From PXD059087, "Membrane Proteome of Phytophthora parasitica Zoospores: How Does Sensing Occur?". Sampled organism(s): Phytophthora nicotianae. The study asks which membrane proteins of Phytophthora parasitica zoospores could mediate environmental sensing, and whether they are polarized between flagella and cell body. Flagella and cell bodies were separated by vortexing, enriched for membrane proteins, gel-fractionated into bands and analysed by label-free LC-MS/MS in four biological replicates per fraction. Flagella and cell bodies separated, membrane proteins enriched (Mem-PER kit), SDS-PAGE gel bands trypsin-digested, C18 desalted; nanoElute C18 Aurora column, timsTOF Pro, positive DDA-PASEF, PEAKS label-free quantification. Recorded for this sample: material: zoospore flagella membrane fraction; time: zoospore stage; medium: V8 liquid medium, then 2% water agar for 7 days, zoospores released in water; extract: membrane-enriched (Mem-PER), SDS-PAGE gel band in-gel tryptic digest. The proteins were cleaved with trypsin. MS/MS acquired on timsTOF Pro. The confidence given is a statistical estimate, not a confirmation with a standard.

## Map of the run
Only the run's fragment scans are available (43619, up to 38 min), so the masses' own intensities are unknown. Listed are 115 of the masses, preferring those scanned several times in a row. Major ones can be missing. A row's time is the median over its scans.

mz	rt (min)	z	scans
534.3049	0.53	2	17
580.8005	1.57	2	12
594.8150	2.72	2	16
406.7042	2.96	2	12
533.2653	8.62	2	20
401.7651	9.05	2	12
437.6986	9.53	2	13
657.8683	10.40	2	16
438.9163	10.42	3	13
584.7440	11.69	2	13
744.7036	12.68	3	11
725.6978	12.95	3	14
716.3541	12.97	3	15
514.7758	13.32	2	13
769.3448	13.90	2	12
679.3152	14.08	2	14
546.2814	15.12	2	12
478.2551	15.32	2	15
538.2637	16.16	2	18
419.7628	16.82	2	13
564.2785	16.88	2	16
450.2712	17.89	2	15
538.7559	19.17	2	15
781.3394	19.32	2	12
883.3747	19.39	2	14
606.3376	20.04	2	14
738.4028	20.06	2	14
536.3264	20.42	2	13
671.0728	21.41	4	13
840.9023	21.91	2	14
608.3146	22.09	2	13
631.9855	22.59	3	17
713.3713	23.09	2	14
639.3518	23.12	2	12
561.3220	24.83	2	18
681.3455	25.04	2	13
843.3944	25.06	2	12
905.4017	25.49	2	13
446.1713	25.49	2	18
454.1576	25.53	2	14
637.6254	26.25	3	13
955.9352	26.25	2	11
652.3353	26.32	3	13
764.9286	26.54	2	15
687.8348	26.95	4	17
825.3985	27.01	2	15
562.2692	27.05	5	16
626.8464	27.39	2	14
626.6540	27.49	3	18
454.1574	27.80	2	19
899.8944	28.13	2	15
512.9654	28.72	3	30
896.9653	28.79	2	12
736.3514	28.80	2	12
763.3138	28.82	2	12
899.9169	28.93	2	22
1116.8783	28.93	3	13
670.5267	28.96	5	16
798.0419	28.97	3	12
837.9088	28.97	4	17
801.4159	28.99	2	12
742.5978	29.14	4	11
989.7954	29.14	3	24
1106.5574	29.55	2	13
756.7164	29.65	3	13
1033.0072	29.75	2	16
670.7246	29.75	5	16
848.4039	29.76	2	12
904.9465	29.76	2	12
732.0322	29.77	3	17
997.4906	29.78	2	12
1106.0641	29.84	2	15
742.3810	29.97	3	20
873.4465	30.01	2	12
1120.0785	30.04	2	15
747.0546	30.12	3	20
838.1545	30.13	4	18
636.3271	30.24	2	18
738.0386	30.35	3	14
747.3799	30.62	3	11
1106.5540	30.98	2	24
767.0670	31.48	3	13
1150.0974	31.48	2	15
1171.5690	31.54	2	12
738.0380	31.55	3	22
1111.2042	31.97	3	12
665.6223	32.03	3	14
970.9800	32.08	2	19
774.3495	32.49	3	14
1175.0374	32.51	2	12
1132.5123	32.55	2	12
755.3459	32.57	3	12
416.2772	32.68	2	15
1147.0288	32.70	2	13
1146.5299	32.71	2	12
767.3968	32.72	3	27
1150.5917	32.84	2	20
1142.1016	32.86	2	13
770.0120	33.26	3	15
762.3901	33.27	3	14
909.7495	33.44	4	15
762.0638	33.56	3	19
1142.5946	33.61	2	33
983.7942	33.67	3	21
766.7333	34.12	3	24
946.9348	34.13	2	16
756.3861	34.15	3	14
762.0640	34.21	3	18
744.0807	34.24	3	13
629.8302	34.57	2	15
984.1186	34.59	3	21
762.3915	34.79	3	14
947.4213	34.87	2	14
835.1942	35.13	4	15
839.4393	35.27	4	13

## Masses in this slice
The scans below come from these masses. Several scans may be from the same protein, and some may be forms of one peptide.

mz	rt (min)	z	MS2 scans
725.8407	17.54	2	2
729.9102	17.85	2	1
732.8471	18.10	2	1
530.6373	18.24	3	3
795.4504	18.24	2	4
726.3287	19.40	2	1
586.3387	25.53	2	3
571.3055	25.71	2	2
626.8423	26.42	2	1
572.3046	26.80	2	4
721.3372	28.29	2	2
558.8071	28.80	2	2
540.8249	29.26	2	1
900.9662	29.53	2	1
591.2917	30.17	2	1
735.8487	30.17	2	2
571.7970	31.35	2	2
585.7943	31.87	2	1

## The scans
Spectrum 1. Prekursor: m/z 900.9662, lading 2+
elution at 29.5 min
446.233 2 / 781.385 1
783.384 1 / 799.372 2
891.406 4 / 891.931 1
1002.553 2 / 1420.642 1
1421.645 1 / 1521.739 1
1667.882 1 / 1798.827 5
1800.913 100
Putative IDs: {"APLVEC[Carbamidomethyl]EPSTIENLTK": 0.60, "none of these": 0.40}
Protein: 4-hydroxy-tetrahydrodipicolinate synthase (AM587_10013520, W2JBS0), if the peptide is right
Interpreted peaks: b7 at 799.372, y9 at 1002.553, y12 at 1420.642, y12 M+1 at 1421.645, precursor at 1800.913

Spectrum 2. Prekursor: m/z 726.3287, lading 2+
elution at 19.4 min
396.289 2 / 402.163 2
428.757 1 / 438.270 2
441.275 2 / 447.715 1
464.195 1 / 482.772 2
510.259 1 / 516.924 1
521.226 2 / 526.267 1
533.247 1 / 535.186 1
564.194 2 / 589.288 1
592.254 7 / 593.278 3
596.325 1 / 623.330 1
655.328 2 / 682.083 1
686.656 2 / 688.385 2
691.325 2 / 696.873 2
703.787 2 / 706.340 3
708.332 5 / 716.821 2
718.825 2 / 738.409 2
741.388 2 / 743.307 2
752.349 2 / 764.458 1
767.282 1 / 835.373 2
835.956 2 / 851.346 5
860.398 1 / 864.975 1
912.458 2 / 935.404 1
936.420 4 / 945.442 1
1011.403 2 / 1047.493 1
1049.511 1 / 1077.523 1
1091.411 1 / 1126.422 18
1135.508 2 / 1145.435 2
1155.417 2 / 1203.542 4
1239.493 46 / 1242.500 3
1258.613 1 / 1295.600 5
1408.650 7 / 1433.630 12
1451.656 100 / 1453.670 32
Putative IDs: {"LVIN[Deamidated]C[Carbamidomethyl]C[Carbamidomethyl]VGESGDK": 0.99}
Protein: 50S ribosomal protein L5, chloroplastic (AM587_10010144, W2IBN0)
Interpreted peaks: b4 at 441.275, y6 at 592.254, y7 at 691.325, b6-H2O at 743.307, y8 at 851.346, b7 at 860.398, y9 at 1011.403, y10 at 1126.422, y11 at 1239.493, precursor at 1451.656

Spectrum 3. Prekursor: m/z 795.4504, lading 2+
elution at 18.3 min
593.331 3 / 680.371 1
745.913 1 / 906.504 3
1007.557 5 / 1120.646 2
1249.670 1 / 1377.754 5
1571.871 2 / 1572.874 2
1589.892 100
Putative IDs: {"VLEQLTGQKPVYSK": 0.90}
Protein: 50S ribosomal protein L5, chloroplastic (AM587_10010144, W2IBN0)
Interpreted peaks: y5 at 593.331, y12-H2O²⁺ at 680.371, y13²⁺ at 745.913, y8 at 906.504, y9 at 1007.557, y10 at 1120.646, y12 at 1377.754, precursor at 1589.892

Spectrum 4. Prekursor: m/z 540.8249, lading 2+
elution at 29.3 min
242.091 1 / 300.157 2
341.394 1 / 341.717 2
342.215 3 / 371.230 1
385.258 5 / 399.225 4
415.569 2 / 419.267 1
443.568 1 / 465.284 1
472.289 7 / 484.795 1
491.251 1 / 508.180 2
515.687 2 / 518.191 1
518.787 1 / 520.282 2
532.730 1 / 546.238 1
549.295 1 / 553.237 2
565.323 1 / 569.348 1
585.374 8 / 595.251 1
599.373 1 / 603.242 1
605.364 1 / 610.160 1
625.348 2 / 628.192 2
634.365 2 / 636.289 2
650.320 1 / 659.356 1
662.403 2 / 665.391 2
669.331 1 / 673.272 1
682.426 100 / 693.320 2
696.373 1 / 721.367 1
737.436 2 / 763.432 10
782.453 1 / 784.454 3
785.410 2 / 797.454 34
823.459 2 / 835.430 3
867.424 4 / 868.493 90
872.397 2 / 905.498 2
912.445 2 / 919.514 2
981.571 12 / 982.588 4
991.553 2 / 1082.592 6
Putative IDs: {"VLADPLSPIR": 0.99}
Protein: Transportin-1 (AM587_10015295, A0A0W8C2P0)
Interpreted peaks: int LAD at 300.157, y6²⁺ at 341.717, a4 at 371.230, y3 at 385.258, b4 at 399.225, y4 at 472.289, y5 at 585.374, y6 at 682.426, y7 at 797.454, y8 at 868.493, y9 at 981.571

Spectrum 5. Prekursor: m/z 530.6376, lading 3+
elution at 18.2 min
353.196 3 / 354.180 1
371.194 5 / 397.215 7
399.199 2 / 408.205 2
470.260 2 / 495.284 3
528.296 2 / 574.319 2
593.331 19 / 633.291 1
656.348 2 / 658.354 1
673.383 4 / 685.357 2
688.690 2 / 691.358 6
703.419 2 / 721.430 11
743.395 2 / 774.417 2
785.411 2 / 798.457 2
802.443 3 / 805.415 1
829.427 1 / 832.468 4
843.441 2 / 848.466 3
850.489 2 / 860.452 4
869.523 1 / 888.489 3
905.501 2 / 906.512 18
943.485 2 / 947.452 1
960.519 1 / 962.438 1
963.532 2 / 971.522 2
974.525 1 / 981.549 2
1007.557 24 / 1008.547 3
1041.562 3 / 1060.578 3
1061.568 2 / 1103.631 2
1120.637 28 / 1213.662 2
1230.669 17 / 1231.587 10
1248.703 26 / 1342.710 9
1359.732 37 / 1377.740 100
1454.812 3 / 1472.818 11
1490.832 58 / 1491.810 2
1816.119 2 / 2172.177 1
Same neutral mass as scan 3, at another charge and at about the same time. Shared peaks include scan 3's y5, y8, y9, y10 and y12.
Putative IDs: {"VLEQLTGQKPVYSK": 0.99}
Protein: 50S ribosomal protein L5, chloroplastic (AM587_10010144, W2IBN0)
Interpreted peaks: int LEQ at 371.194, y3 at 397.215, b4 at 470.260, y9-H2O²⁺ at 495.284, y5 at 593.331, y6-H2O at 703.419, y6 at 721.430, y7-NH3 at 832.468, y8-H2O at 888.489, y8 at 906.512, y9 at 1007.557, y10-NH3 at 1103.631, y10 at 1120.637, y11-H2O at 1230.669, y11 at 1248.703, y12-H2O at 1359.732, y12 at 1377.740, y13-H2O at 1472.818, y13 at 1490.832

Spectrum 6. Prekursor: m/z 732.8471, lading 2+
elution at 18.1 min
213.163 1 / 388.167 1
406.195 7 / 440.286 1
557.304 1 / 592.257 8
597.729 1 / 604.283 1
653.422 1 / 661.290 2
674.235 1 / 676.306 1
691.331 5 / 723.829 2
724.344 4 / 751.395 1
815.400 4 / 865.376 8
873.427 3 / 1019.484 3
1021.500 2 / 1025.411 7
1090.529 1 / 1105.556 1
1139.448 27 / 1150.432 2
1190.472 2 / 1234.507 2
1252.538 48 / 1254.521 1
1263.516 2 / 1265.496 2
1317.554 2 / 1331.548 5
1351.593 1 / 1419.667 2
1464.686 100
Against scan 2, the neutral mass is about 13.04 Da heavier. Recurring here: that scan's y6 and y7. Shifted by that mass: that scan's b7 to 873.427, y10 to 1139.448, y11 to 1252.538.
Putative IDs: {"LVINC[Carbamidomethyl]C[Propionamide]VGESGDK": 0.90}
Protein: 50S ribosomal protein L5, chloroplastic (AM587_10010144, W2IBN0)
Interpreted peaks: b2 at 213.163, int INC[Carbamidomethyl] at 388.167, y4 at 406.195, b4 at 440.286, y6 at 592.257, y12²⁺ at 676.306, y7 at 691.331, precursor-H2O²⁺ at 723.829, precursor-NH3²⁺ at 724.344, y8 at 865.376, b7 at 873.427, y9 at 1025.411, y10 at 1139.448, y11-H2O at 1234.507, y11 at 1252.538, y12 at 1351.593, precursor at 1464.686

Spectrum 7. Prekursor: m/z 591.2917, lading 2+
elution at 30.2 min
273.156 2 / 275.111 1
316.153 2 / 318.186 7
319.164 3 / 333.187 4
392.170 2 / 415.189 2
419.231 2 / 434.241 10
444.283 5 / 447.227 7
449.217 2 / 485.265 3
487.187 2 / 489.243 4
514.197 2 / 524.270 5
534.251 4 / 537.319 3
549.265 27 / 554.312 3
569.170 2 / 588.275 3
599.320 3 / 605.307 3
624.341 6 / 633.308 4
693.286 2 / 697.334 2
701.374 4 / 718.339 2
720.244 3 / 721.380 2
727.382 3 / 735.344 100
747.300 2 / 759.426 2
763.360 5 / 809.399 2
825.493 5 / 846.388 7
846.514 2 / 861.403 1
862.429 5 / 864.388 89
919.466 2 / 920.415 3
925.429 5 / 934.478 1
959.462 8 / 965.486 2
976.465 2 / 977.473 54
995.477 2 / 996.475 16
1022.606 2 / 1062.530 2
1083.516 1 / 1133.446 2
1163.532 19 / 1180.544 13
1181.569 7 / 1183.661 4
Putative IDs: {"GFLEWDTASR": 0.90}
Protein: THEM6 protein (AM587_10002134, A0A0W8D990)
Interpreted peaks: b3 at 318.186, y3 at 333.187, a4 at 419.231, y4 at 434.241, b4 at 447.227, y8²⁺ at 489.243, y5 at 549.265, a5 at 605.307, b5 at 633.308, y6 at 735.344, y7-H2O at 846.388, y7 at 864.388, b8 at 920.415, y8-H2O at 959.462, y8 at 977.473, precursor at 1181.569

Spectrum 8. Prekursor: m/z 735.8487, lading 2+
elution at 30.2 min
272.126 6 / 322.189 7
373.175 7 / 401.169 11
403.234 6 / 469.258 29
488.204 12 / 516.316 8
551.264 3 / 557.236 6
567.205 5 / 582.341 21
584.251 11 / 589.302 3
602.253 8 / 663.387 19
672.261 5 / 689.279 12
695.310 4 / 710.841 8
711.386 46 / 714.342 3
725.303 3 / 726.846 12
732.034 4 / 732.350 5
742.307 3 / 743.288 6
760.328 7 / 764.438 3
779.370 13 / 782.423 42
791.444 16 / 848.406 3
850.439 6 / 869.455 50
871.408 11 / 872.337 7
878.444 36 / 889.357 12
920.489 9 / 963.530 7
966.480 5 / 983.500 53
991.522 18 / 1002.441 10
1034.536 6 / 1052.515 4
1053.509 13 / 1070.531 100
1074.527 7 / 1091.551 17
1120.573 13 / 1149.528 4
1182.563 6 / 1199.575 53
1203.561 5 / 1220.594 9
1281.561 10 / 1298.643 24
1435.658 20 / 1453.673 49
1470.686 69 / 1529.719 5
Putative IDs: {"GDVESNSAEIFFR": 0.99}
Protein: MHD domain-containing protein (L915_21564, W2FMG6)
Interpreted peaks: b3 at 272.126, y2 at 322.189, a4 at 373.175, b4 at 401.169, y3 at 469.258, b5 at 488.204, y4 at 582.341, b7 at 689.279, y5 at 711.386, precursor-H2O²⁺ at 726.846, b8-H2O at 742.307, b8-NH3 at 743.288, y6 at 782.423, y7 at 869.455, b9-NH3 at 872.337, b9 at 889.357, y8-NH3 at 966.480, y8 at 983.500, b10 at 1002.441, y9-H2O at 1052.515, y9-NH3 at 1053.509, y9 at 1070.531, y10 at 1199.575, y11 at 1298.643, precursor at 1470.686

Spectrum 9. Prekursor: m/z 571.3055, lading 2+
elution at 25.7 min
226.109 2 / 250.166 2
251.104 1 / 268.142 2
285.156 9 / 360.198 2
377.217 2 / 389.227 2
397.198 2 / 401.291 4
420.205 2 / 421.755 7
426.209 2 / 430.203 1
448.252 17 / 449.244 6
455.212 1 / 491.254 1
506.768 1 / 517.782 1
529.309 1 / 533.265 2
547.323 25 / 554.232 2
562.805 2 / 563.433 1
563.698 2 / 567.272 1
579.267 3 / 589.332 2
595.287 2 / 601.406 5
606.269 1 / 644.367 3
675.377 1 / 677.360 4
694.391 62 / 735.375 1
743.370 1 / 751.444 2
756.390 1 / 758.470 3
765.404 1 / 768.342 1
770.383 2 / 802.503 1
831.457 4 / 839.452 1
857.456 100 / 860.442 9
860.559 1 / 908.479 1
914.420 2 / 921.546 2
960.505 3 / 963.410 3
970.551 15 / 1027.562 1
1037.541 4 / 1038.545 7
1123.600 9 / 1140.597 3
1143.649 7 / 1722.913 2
Putative IDs: {"NGLYFVATTR": 0.99}
Protein: MHD domain-containing protein (L915_21564, W2FMG6)
Interpreted peaks: b3 at 285.156, y3 at 377.217, b4-H2O at 430.203, y4 at 448.252, y5-H2O at 529.309, y5 at 547.323, b5 at 595.287, y6-NH3 at 677.360, y6 at 694.391, b7 at 765.404, y7-H2O at 839.452, y7 at 857.456, y8 at 970.551, y9 at 1027.562

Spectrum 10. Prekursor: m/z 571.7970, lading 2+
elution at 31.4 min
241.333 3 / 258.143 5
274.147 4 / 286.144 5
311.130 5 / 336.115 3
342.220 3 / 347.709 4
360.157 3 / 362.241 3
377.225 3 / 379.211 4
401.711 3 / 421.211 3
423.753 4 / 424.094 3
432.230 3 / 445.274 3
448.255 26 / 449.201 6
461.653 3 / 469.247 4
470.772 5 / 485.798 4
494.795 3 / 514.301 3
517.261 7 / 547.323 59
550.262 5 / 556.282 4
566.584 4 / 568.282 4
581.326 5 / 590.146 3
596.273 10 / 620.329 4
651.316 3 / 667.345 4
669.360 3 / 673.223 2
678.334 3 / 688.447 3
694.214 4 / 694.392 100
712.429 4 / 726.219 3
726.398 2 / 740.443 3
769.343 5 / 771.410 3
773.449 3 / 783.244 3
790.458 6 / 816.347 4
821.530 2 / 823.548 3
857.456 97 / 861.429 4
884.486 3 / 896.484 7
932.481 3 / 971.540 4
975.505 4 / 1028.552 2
Compared with scan 9, the neutral mass is about 0.98 Da heavier. Shared peaks include that scan's y4, y5, y6 and y7. Moved by the same mass: that scan's b3 to 286.144, b5 to 596.273.
Putative IDs: {"N[Deamidated]GLYFVATTR": 0.55, "none of these": 0.45}
Protein: MHD domain-containing protein (L915_21564, W2FMG6), if the peptide is right
Interpreted peaks: a3 at 258.143, b3 at 286.144, a4 at 421.211, y4 at 448.255, b4 at 449.201, y5 at 547.323, a5 at 568.282, b5 at 596.273, y6 at 694.392, y7 at 857.456

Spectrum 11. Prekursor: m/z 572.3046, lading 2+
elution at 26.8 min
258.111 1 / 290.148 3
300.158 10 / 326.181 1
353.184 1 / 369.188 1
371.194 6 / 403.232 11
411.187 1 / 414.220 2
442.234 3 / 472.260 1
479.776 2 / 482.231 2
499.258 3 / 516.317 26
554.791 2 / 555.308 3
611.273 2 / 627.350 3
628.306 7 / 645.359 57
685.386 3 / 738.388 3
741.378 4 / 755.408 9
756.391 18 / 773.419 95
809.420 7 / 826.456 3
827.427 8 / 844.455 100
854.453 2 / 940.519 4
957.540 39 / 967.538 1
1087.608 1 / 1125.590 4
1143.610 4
Putative IDs: {"GELAQEILDR": 0.99}
Protein: 50S ribosomal protein L5, chloroplastic (AM587_10010144, W2IBN0)
Interpreted peaks: int QE at 258.111, y2 at 290.148, b3 at 300.158, b4-H2O at 353.184, b4 at 371.194, y3 at 403.232, y7-NH3²⁺ at 414.220, int ELAQ at 442.234, b5-NH3 at 482.231, b5 at 499.258, y4 at 516.317, b6-NH3 at 611.273, y5-H2O at 627.350, y5 at 645.359, b7 at 741.378, y6-H2O at 755.408, y6-NH3 at 756.391, y6 at 773.419, y7-NH3 at 827.427, y7 at 844.455, y8-NH3 at 940.519, y8 at 957.540, precursor at 1143.610

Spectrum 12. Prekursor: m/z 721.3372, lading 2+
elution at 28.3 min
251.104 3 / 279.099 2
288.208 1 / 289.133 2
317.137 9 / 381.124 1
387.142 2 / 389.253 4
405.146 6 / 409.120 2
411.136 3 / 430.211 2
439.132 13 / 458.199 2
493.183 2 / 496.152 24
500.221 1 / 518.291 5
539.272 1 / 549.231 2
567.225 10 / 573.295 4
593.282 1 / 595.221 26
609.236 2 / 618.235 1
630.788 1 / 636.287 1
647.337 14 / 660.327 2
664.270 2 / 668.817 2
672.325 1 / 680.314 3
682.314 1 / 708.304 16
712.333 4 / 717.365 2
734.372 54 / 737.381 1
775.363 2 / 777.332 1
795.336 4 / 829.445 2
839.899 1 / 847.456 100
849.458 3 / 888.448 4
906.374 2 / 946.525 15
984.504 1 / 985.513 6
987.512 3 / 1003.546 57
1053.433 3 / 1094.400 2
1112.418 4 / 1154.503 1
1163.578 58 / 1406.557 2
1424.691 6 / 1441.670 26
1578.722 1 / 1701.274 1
Putative IDs: {"DYC[Carbamidomethyl]GVLSEETLR": 0.99}
Protein: MHD domain-containing protein (L915_21564, W2FMG6)
Interpreted peaks: a2 at 251.104, b2 at 279.099, y2 at 288.208, int YC[Carbamidomethyl]G at 381.124, y3 at 389.253, a3 at 411.136, int C[Carbamidomethyl]GVL at 430.211, b3 at 439.132, b4 at 496.152, y4 at 518.291, a5 at 567.225, b5 at 595.221, y5 at 647.337, a6 at 680.314, b6 at 708.304, precursor-H2O²⁺ at 712.333, y6 at 734.372, b7-H2O at 777.332, b7 at 795.336, y7-H2O at 829.445, y7 at 847.456, b8-H2O at 906.374, y8 at 946.525, y9 at 1003.546, b9 at 1053.433, y10 at 1163.578, precursor at 1441.670

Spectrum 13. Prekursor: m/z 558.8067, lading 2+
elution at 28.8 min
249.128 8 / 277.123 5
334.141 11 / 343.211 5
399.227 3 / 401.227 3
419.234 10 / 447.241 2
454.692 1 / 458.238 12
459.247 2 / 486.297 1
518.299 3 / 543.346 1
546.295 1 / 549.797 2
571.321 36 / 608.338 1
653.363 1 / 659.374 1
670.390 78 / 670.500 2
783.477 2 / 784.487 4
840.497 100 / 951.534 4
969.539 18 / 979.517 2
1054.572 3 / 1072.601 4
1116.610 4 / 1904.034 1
Putative IDs: {"FEGIVLDAPR": 0.99}
Protein: 50S ribosomal protein L5, chloroplastic (AM587_10010144, W2IBN0)
Interpreted peaks: b2 at 277.123, b3 at 334.141, y3 at 343.211, int EGIV at 399.227, y4 at 458.238, a5 at 518.299, b5 at 546.295, precursor-H2O²⁺ at 549.797, y5 at 571.321, y6-NH3 at 653.363, b6 at 659.374, y6 at 670.390, y7 at 783.477, y8 at 840.497, y9-H2O at 951.534, y9 at 969.539, precursor at 1116.610

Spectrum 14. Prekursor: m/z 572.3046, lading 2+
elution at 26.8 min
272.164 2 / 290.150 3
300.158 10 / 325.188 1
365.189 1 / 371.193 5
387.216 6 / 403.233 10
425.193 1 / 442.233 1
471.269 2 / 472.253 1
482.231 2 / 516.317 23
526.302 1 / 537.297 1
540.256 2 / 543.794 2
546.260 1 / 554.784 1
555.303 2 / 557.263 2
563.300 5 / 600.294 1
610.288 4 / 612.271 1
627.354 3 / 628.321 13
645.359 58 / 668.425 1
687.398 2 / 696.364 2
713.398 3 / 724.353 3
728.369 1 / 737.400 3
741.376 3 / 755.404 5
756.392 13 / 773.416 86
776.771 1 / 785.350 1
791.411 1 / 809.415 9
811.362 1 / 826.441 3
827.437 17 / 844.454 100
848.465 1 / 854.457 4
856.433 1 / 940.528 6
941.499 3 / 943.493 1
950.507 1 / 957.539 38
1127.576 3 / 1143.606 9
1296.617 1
Same precursor as scan 11 and at about the same time. The peaks in common include that scan's b7, y2, y3, y4, y5, y6, y7 and y8.
Putative IDs: {"GELAQEILDR": 0.99}
Protein: 50S ribosomal protein L5, chloroplastic (AM587_10010144, W2IBN0)
Interpreted peaks: a3 at 272.164, y2 at 290.150, b3 at 300.158, b4 at 371.193, y6²⁺ at 387.216, y3 at 403.233, int ELAQ at 442.233, b5-NH3 at 482.231, y4 at 516.317, y9²⁺ at 543.794, precursor-H2O²⁺ at 563.300, b6-H2O at 610.288, y5-H2O at 627.354, y5-NH3 at 628.321, y5 at 645.359, b7-NH3 at 724.353, b7 at 741.376, y6-H2O at 755.404, y6-NH3 at 756.392, y6 at 773.416, y7-H2O at 826.441, y7-NH3 at 827.437, y7 at 844.454, b8 at 854.457, y8-NH3 at 940.528, y8 at 957.539, precursor at 1143.606

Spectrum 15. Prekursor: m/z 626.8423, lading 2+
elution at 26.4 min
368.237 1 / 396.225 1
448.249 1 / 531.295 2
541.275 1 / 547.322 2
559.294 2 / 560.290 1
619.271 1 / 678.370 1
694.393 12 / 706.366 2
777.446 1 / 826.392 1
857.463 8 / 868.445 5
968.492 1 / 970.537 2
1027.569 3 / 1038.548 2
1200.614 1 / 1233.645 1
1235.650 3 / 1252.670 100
Relative to scan 9, this peptide measures about 111.07 Da heavier. Recurring here: that scan's y4, y5, y6, y7, y8 and y9. Moved by the same mass: that scan's b3 to 396.225 (b4 here), b5 to 706.366 (b6 here).
Putative IDs: {"KN[Ammonia-loss]GLYFVATTR": 0.65, "none of these": 0.35}
Protein: MHD domain-containing protein (L915_21564, W2FMG6), if the peptide is right
Interpreted peaks: b4 at 396.225, y4 at 448.249, a5 at 531.295, b5-H2O at 541.275, y5 at 547.322, b5 at 559.294, a6 at 678.370, y6 at 694.393, b6 at 706.366, y7 at 857.463, y8 at 970.537, y9 at 1027.569, precursor at 1252.670

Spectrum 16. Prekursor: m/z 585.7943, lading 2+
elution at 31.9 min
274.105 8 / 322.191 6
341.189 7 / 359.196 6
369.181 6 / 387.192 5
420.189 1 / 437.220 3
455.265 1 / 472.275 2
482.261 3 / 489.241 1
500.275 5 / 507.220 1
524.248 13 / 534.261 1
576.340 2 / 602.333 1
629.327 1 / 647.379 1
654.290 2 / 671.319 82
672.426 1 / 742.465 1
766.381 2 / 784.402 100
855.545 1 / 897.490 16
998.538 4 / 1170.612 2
Putative IDs: {"GDTIIFSDFR": 0.99}
Protein: MHD domain-containing protein (L915_21564, W2FMG6)
Interpreted peaks: b3 at 274.105, y2 at 322.191, a4 at 359.196, b4-H2O at 369.181, b4 at 387.192, y3-NH3 at 420.189, y3 at 437.220, b5-H2O at 482.261, b5 at 500.275, y4-NH3 at 507.220, y4 at 524.248, b6-H2O at 629.327, y5-NH3 at 654.290, y5 at 671.319, y6 at 784.402, y7 at 897.490, y8 at 998.538

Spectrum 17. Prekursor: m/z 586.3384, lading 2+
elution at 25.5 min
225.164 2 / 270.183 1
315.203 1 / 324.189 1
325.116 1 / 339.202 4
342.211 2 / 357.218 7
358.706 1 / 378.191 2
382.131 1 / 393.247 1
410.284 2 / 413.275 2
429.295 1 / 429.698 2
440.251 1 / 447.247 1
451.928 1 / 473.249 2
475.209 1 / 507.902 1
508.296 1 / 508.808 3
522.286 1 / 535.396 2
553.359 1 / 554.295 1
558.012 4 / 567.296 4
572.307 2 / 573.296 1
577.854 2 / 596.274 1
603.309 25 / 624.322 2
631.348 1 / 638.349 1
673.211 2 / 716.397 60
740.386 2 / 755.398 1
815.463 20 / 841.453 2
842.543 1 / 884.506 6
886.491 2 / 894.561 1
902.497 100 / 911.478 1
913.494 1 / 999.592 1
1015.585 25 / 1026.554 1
Putative IDs: {"GVISVLSNASPK": 0.90}
Protein: 4-hydroxy-tetrahydrodipicolinate synthase (AM587_10013520, W2JBS0)
Interpreted peaks: b3 at 270.183, b4-H2O at 339.202, b4 at 357.218, y7²⁺ at 358.706, y10²⁺ at 508.296, y6 at 603.309, y7 at 716.397, y8 at 815.463, y9-H2O at 884.506, y9 at 902.497, b10-NH3 at 911.478, y10 at 1015.585

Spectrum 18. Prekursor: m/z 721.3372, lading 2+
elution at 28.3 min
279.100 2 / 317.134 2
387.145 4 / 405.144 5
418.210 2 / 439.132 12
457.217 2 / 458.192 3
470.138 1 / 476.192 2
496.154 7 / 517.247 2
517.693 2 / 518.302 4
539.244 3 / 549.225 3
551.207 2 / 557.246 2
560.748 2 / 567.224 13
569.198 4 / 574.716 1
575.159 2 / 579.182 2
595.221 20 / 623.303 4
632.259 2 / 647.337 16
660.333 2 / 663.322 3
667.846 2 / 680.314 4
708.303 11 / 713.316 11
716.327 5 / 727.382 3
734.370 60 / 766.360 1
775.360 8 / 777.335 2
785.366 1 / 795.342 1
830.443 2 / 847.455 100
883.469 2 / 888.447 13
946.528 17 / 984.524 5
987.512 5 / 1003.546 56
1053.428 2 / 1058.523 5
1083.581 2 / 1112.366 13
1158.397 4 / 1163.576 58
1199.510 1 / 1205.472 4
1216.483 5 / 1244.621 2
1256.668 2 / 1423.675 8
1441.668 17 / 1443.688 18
The same precursor as scan 12 and at about the same time. Shared peaks include scan 12's b9, y4, y5, y6, y7, y8, y9 and y10.
Putative IDs: {"DYC[Carbamidomethyl]GVLSEETLR": 0.99}
Protein: MHD domain-containing protein (L915_21564, W2FMG6)
Interpreted peaks: b2 at 279.100, b3 at 439.132, b4 at 496.154, y4 at 518.302, a5 at 567.224, b5 at 595.221, y5 at 647.337, a6 at 680.314, b6 at 708.303, y6 at 734.370, b7-H2O at 777.335, b7 at 795.342, y7-NH3 at 830.443, y7 at 847.455, y8 at 946.528, y9 at 1003.546, b9 at 1053.428, y10 at 1163.576, precursor at 1441.668

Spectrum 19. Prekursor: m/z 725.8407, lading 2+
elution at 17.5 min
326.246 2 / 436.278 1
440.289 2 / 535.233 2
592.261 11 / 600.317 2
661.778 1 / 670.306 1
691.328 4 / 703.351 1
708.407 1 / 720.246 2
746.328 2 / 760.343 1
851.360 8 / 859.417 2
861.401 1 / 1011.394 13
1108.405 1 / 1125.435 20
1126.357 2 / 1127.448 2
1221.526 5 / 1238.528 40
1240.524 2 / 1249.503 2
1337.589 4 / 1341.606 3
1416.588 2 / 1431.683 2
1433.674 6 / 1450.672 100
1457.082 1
Against scan 2, the neutral mass is about 0.98 Da lighter. The peaks in common include scan 2's y6, y7, y8 and y9. Moved by the same mass: that scan's b4 to 440.289, b7 to 859.417, y10 to 1125.435, y11 to 1238.528.
Putative IDs: {"LVINC[Carbamidomethyl]C[Carbamidomethyl]VGESGDK": 0.99}
Protein: 50S ribosomal protein L5, chloroplastic (AM587_10010144, W2IBN0)
Interpreted peaks: b3 at 326.246, b4 at 440.289, y5 at 535.233, y6 at 592.261, b5 at 600.317, y7 at 691.328, b6 at 760.343, y8 at 851.360, b7 at 859.417, y9 at 1011.394, y10-NH3 at 1108.405, y10 at 1125.435, y11 at 1238.528, y12 at 1337.589, precursor at 1450.672

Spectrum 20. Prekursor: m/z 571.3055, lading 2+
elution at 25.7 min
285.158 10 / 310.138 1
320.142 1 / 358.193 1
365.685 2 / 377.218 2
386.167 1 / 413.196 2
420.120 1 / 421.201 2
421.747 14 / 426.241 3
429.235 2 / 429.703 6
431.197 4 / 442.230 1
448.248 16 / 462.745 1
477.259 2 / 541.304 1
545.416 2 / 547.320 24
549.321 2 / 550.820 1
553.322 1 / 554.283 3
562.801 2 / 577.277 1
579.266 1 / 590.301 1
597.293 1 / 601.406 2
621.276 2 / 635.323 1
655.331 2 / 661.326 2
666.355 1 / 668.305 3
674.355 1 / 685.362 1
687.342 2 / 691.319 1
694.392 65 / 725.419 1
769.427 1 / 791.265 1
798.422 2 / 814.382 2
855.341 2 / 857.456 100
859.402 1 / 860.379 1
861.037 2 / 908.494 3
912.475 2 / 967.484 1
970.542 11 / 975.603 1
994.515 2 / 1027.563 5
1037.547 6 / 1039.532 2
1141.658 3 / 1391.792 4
Same precursor as scan 9 and at about the same time. The peaks in common include that scan's b3, y3, y4, y5, y6, y7, y8 and y9.
Putative IDs: {"NGLYFVATTR": 0.99}
Protein: MHD domain-containing protein (L915_21564, W2FMG6)
Interpreted peaks: b3 at 285.158, y3 at 377.218, y7²⁺ at 429.235, b4-NH3 at 431.197, y4 at 448.248, y8-NH3²⁺ at 477.259, y5 at 547.320, precursor-NH3²⁺ at 562.801, b5-H2O at 577.277, y6 at 694.392, y7 at 857.456, b9 at 967.484, y8 at 970.542, y9 at 1027.563

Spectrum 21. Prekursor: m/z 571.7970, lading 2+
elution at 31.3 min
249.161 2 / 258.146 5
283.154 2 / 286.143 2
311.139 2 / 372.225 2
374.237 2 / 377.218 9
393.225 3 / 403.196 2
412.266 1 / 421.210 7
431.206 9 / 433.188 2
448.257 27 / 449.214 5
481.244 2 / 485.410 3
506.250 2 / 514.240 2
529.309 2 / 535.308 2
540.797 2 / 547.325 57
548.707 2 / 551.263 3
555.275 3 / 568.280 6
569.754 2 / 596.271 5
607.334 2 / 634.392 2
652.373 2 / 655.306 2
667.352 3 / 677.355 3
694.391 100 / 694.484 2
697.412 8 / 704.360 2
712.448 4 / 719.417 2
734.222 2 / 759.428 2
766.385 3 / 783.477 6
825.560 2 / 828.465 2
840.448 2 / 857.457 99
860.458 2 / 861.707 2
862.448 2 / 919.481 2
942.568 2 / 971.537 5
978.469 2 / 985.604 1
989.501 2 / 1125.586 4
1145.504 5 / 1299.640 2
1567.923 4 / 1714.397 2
Compared with scan 9, the neutral mass is about 0.98 Da heavier. The peaks in common include scan 9's y3, y4, y5, y6 and y7. Moved by the same mass: that scan's b3 to 286.143, b5 to 596.271, b7 to 766.385.
Putative IDs: {"N[Deamidated]GLYFVATTR": 0.85, "none of these": 0.15}
Protein: MHD domain-containing protein (L915_21564, W2FMG6)
Interpreted peaks: a3 at 258.146, b3 at 286.143, y3 at 377.218, a4 at 421.210, y4 at 448.257, b4 at 449.214, y5-H2O at 529.309, y5 at 547.325, a5 at 568.280, b5 at 596.271, y6 at 694.391, b7 at 766.385, y7 at 857.457

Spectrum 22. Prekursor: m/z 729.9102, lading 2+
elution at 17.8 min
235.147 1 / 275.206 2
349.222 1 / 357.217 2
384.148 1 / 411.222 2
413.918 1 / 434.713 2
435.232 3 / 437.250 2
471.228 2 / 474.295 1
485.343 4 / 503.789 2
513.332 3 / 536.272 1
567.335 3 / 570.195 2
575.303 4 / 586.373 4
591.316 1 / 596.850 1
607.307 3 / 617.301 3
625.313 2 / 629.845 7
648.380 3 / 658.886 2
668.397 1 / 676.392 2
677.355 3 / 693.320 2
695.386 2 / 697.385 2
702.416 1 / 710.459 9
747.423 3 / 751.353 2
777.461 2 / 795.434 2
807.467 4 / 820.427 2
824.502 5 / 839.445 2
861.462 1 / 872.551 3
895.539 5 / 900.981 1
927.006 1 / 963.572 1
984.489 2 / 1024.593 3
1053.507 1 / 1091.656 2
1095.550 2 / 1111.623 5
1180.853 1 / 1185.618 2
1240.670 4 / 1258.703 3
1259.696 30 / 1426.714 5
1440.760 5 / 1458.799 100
Putative IDs: {"SLFSEANPQPIKK": 0.90}
Protein: 4-hydroxy-tetrahydrodipicolinate synthase (AM587_10013520, W2JBS0)
Interpreted peaks: y2 at 275.206, b4 at 435.232, y4 at 485.343, y9-H2O²⁺ at 503.789, b6-H2O at 617.301, y11²⁺ at 629.845, y6 at 710.459, y7-NH3 at 807.467, y7 at 824.502, y8 at 895.539, y9 at 1024.593, b10-H2O at 1053.507, y10 at 1111.623, y11-H2O at 1240.670, y11 at 1258.703, precursor at 1458.799

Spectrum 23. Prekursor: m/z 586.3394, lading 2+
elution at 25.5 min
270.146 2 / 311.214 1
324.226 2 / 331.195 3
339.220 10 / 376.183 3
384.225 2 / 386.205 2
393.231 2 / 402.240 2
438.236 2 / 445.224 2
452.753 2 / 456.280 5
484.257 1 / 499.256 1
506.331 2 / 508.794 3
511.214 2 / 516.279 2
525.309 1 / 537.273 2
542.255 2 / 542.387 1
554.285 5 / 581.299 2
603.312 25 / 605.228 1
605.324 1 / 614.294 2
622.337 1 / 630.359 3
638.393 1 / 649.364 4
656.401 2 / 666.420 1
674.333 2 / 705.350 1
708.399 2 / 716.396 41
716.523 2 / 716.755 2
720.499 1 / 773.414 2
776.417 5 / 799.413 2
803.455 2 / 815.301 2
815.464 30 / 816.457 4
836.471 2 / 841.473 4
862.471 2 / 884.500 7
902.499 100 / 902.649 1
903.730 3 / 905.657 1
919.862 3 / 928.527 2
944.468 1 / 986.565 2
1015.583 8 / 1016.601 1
The same precursor as scan 17 and at about the same time. The peaks in common include scan 17's y6, y7, y8, y9 and y10.
Putative IDs: {"GVISVLSNASPK": 0.99}
Protein: 4-hydroxy-tetrahydrodipicolinate synthase (AM587_10013520, W2JBS0)
Interpreted peaks: y3 at 331.195, y4-H2O at 384.225, int LSNA at 386.205, y4 at 402.240, b5 at 456.280, y5-NH3 at 499.256, y5 at 516.279, y6 at 603.312, b7-H2O at 638.393, b7 at 656.401, y7 at 716.396, y8 at 815.464, b9 at 841.473, y9 at 902.499, y10 at 1015.583

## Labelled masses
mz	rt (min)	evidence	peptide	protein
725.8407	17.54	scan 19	LVINC[Carbamidomethyl]C[Carbamidomethyl]VGESGDK	50S ribosomal protein L5, chloroplastic (W2IBN0)
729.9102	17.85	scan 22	SLFSEANPQPIKK	4-hydroxy-tetrahydrodipicolinate synthase (W2JBS0)
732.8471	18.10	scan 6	LVINC[Carbamidomethyl]C[Propionamide]VGESGDK	50S ribosomal protein L5, chloroplastic (W2IBN0)
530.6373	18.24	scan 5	VLEQLTGQKPVYSK	50S ribosomal protein L5, chloroplastic (W2IBN0)
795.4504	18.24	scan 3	VLEQLTGQKPVYSK	50S ribosomal protein L5, chloroplastic (W2IBN0)
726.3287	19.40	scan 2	LVIN[Deamidated]C[Carbamidomethyl]C[Carbamidomethyl]VGESGDK	50S ribosomal protein L5, chloroplastic (W2IBN0)
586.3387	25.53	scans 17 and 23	GVISVLSNASPK	4-hydroxy-tetrahydrodipicolinate synthase (W2JBS0)
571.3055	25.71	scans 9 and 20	NGLYFVATTR	MHD domain-containing protein (W2FMG6)
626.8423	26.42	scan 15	KN[Ammonia-loss]GLYFVATTR (uncertain)	MHD domain-containing protein (W2FMG6), if the peptide is right
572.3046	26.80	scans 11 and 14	GELAQEILDR	50S ribosomal protein L5, chloroplastic (W2IBN0)
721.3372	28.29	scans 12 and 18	DYC[Carbamidomethyl]GVLSEETLR	MHD domain-containing protein (W2FMG6)
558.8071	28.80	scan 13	FEGIVLDAPR	50S ribosomal protein L5, chloroplastic (W2IBN0)
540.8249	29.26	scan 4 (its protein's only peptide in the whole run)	VLADPLSPIR	Transportin-1 (A0A0W8C2P0) (rests on one peptide)
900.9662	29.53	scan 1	APLVEC[Carbamidomethyl]EPSTIENLTK (uncertain)	4-hydroxy-tetrahydrodipicolinate synthase (W2JBS0), if the peptide is right
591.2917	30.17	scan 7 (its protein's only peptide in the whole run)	GFLEWDTASR	THEM6 protein (A0A0W8D990) (rests on one peptide)
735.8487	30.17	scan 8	GDVESNSAEIFFR	MHD domain-containing protein (W2FMG6)
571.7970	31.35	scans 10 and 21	N[Deamidated]GLYFVATTR	MHD domain-containing protein (W2FMG6)
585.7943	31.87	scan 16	GDTIIFSDFR	MHD domain-containing protein (W2FMG6)

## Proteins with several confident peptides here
- Scans 2, 3, 5, 6, 11, 13, 14 and 19: 4 peptides of 50S ribosomal protein L5, chloroplastic (AM587_10010144, W2IBN0). These scans cover residues 18-30, 37-50, 74-83 and 168-177 of its 178 residues.
- Scans 8, 9, 12, 16, 18, 20 and 21: 4 peptides of MHD domain-containing protein (L915_21564, W2FMG6). These scans cover residues 59-81, 108-117 and 138-149 of its 491 residues. Scans 10 and 15 may belong here too.
- Scans 17, 22 and 23: 2 peptides of 4-hydroxy-tetrahydrodipicolinate synthase (AM587_10013520, W2JBS0). These scans cover residues 202-213 and 243-255 of its 292 residues. Scan 1 may belong here too.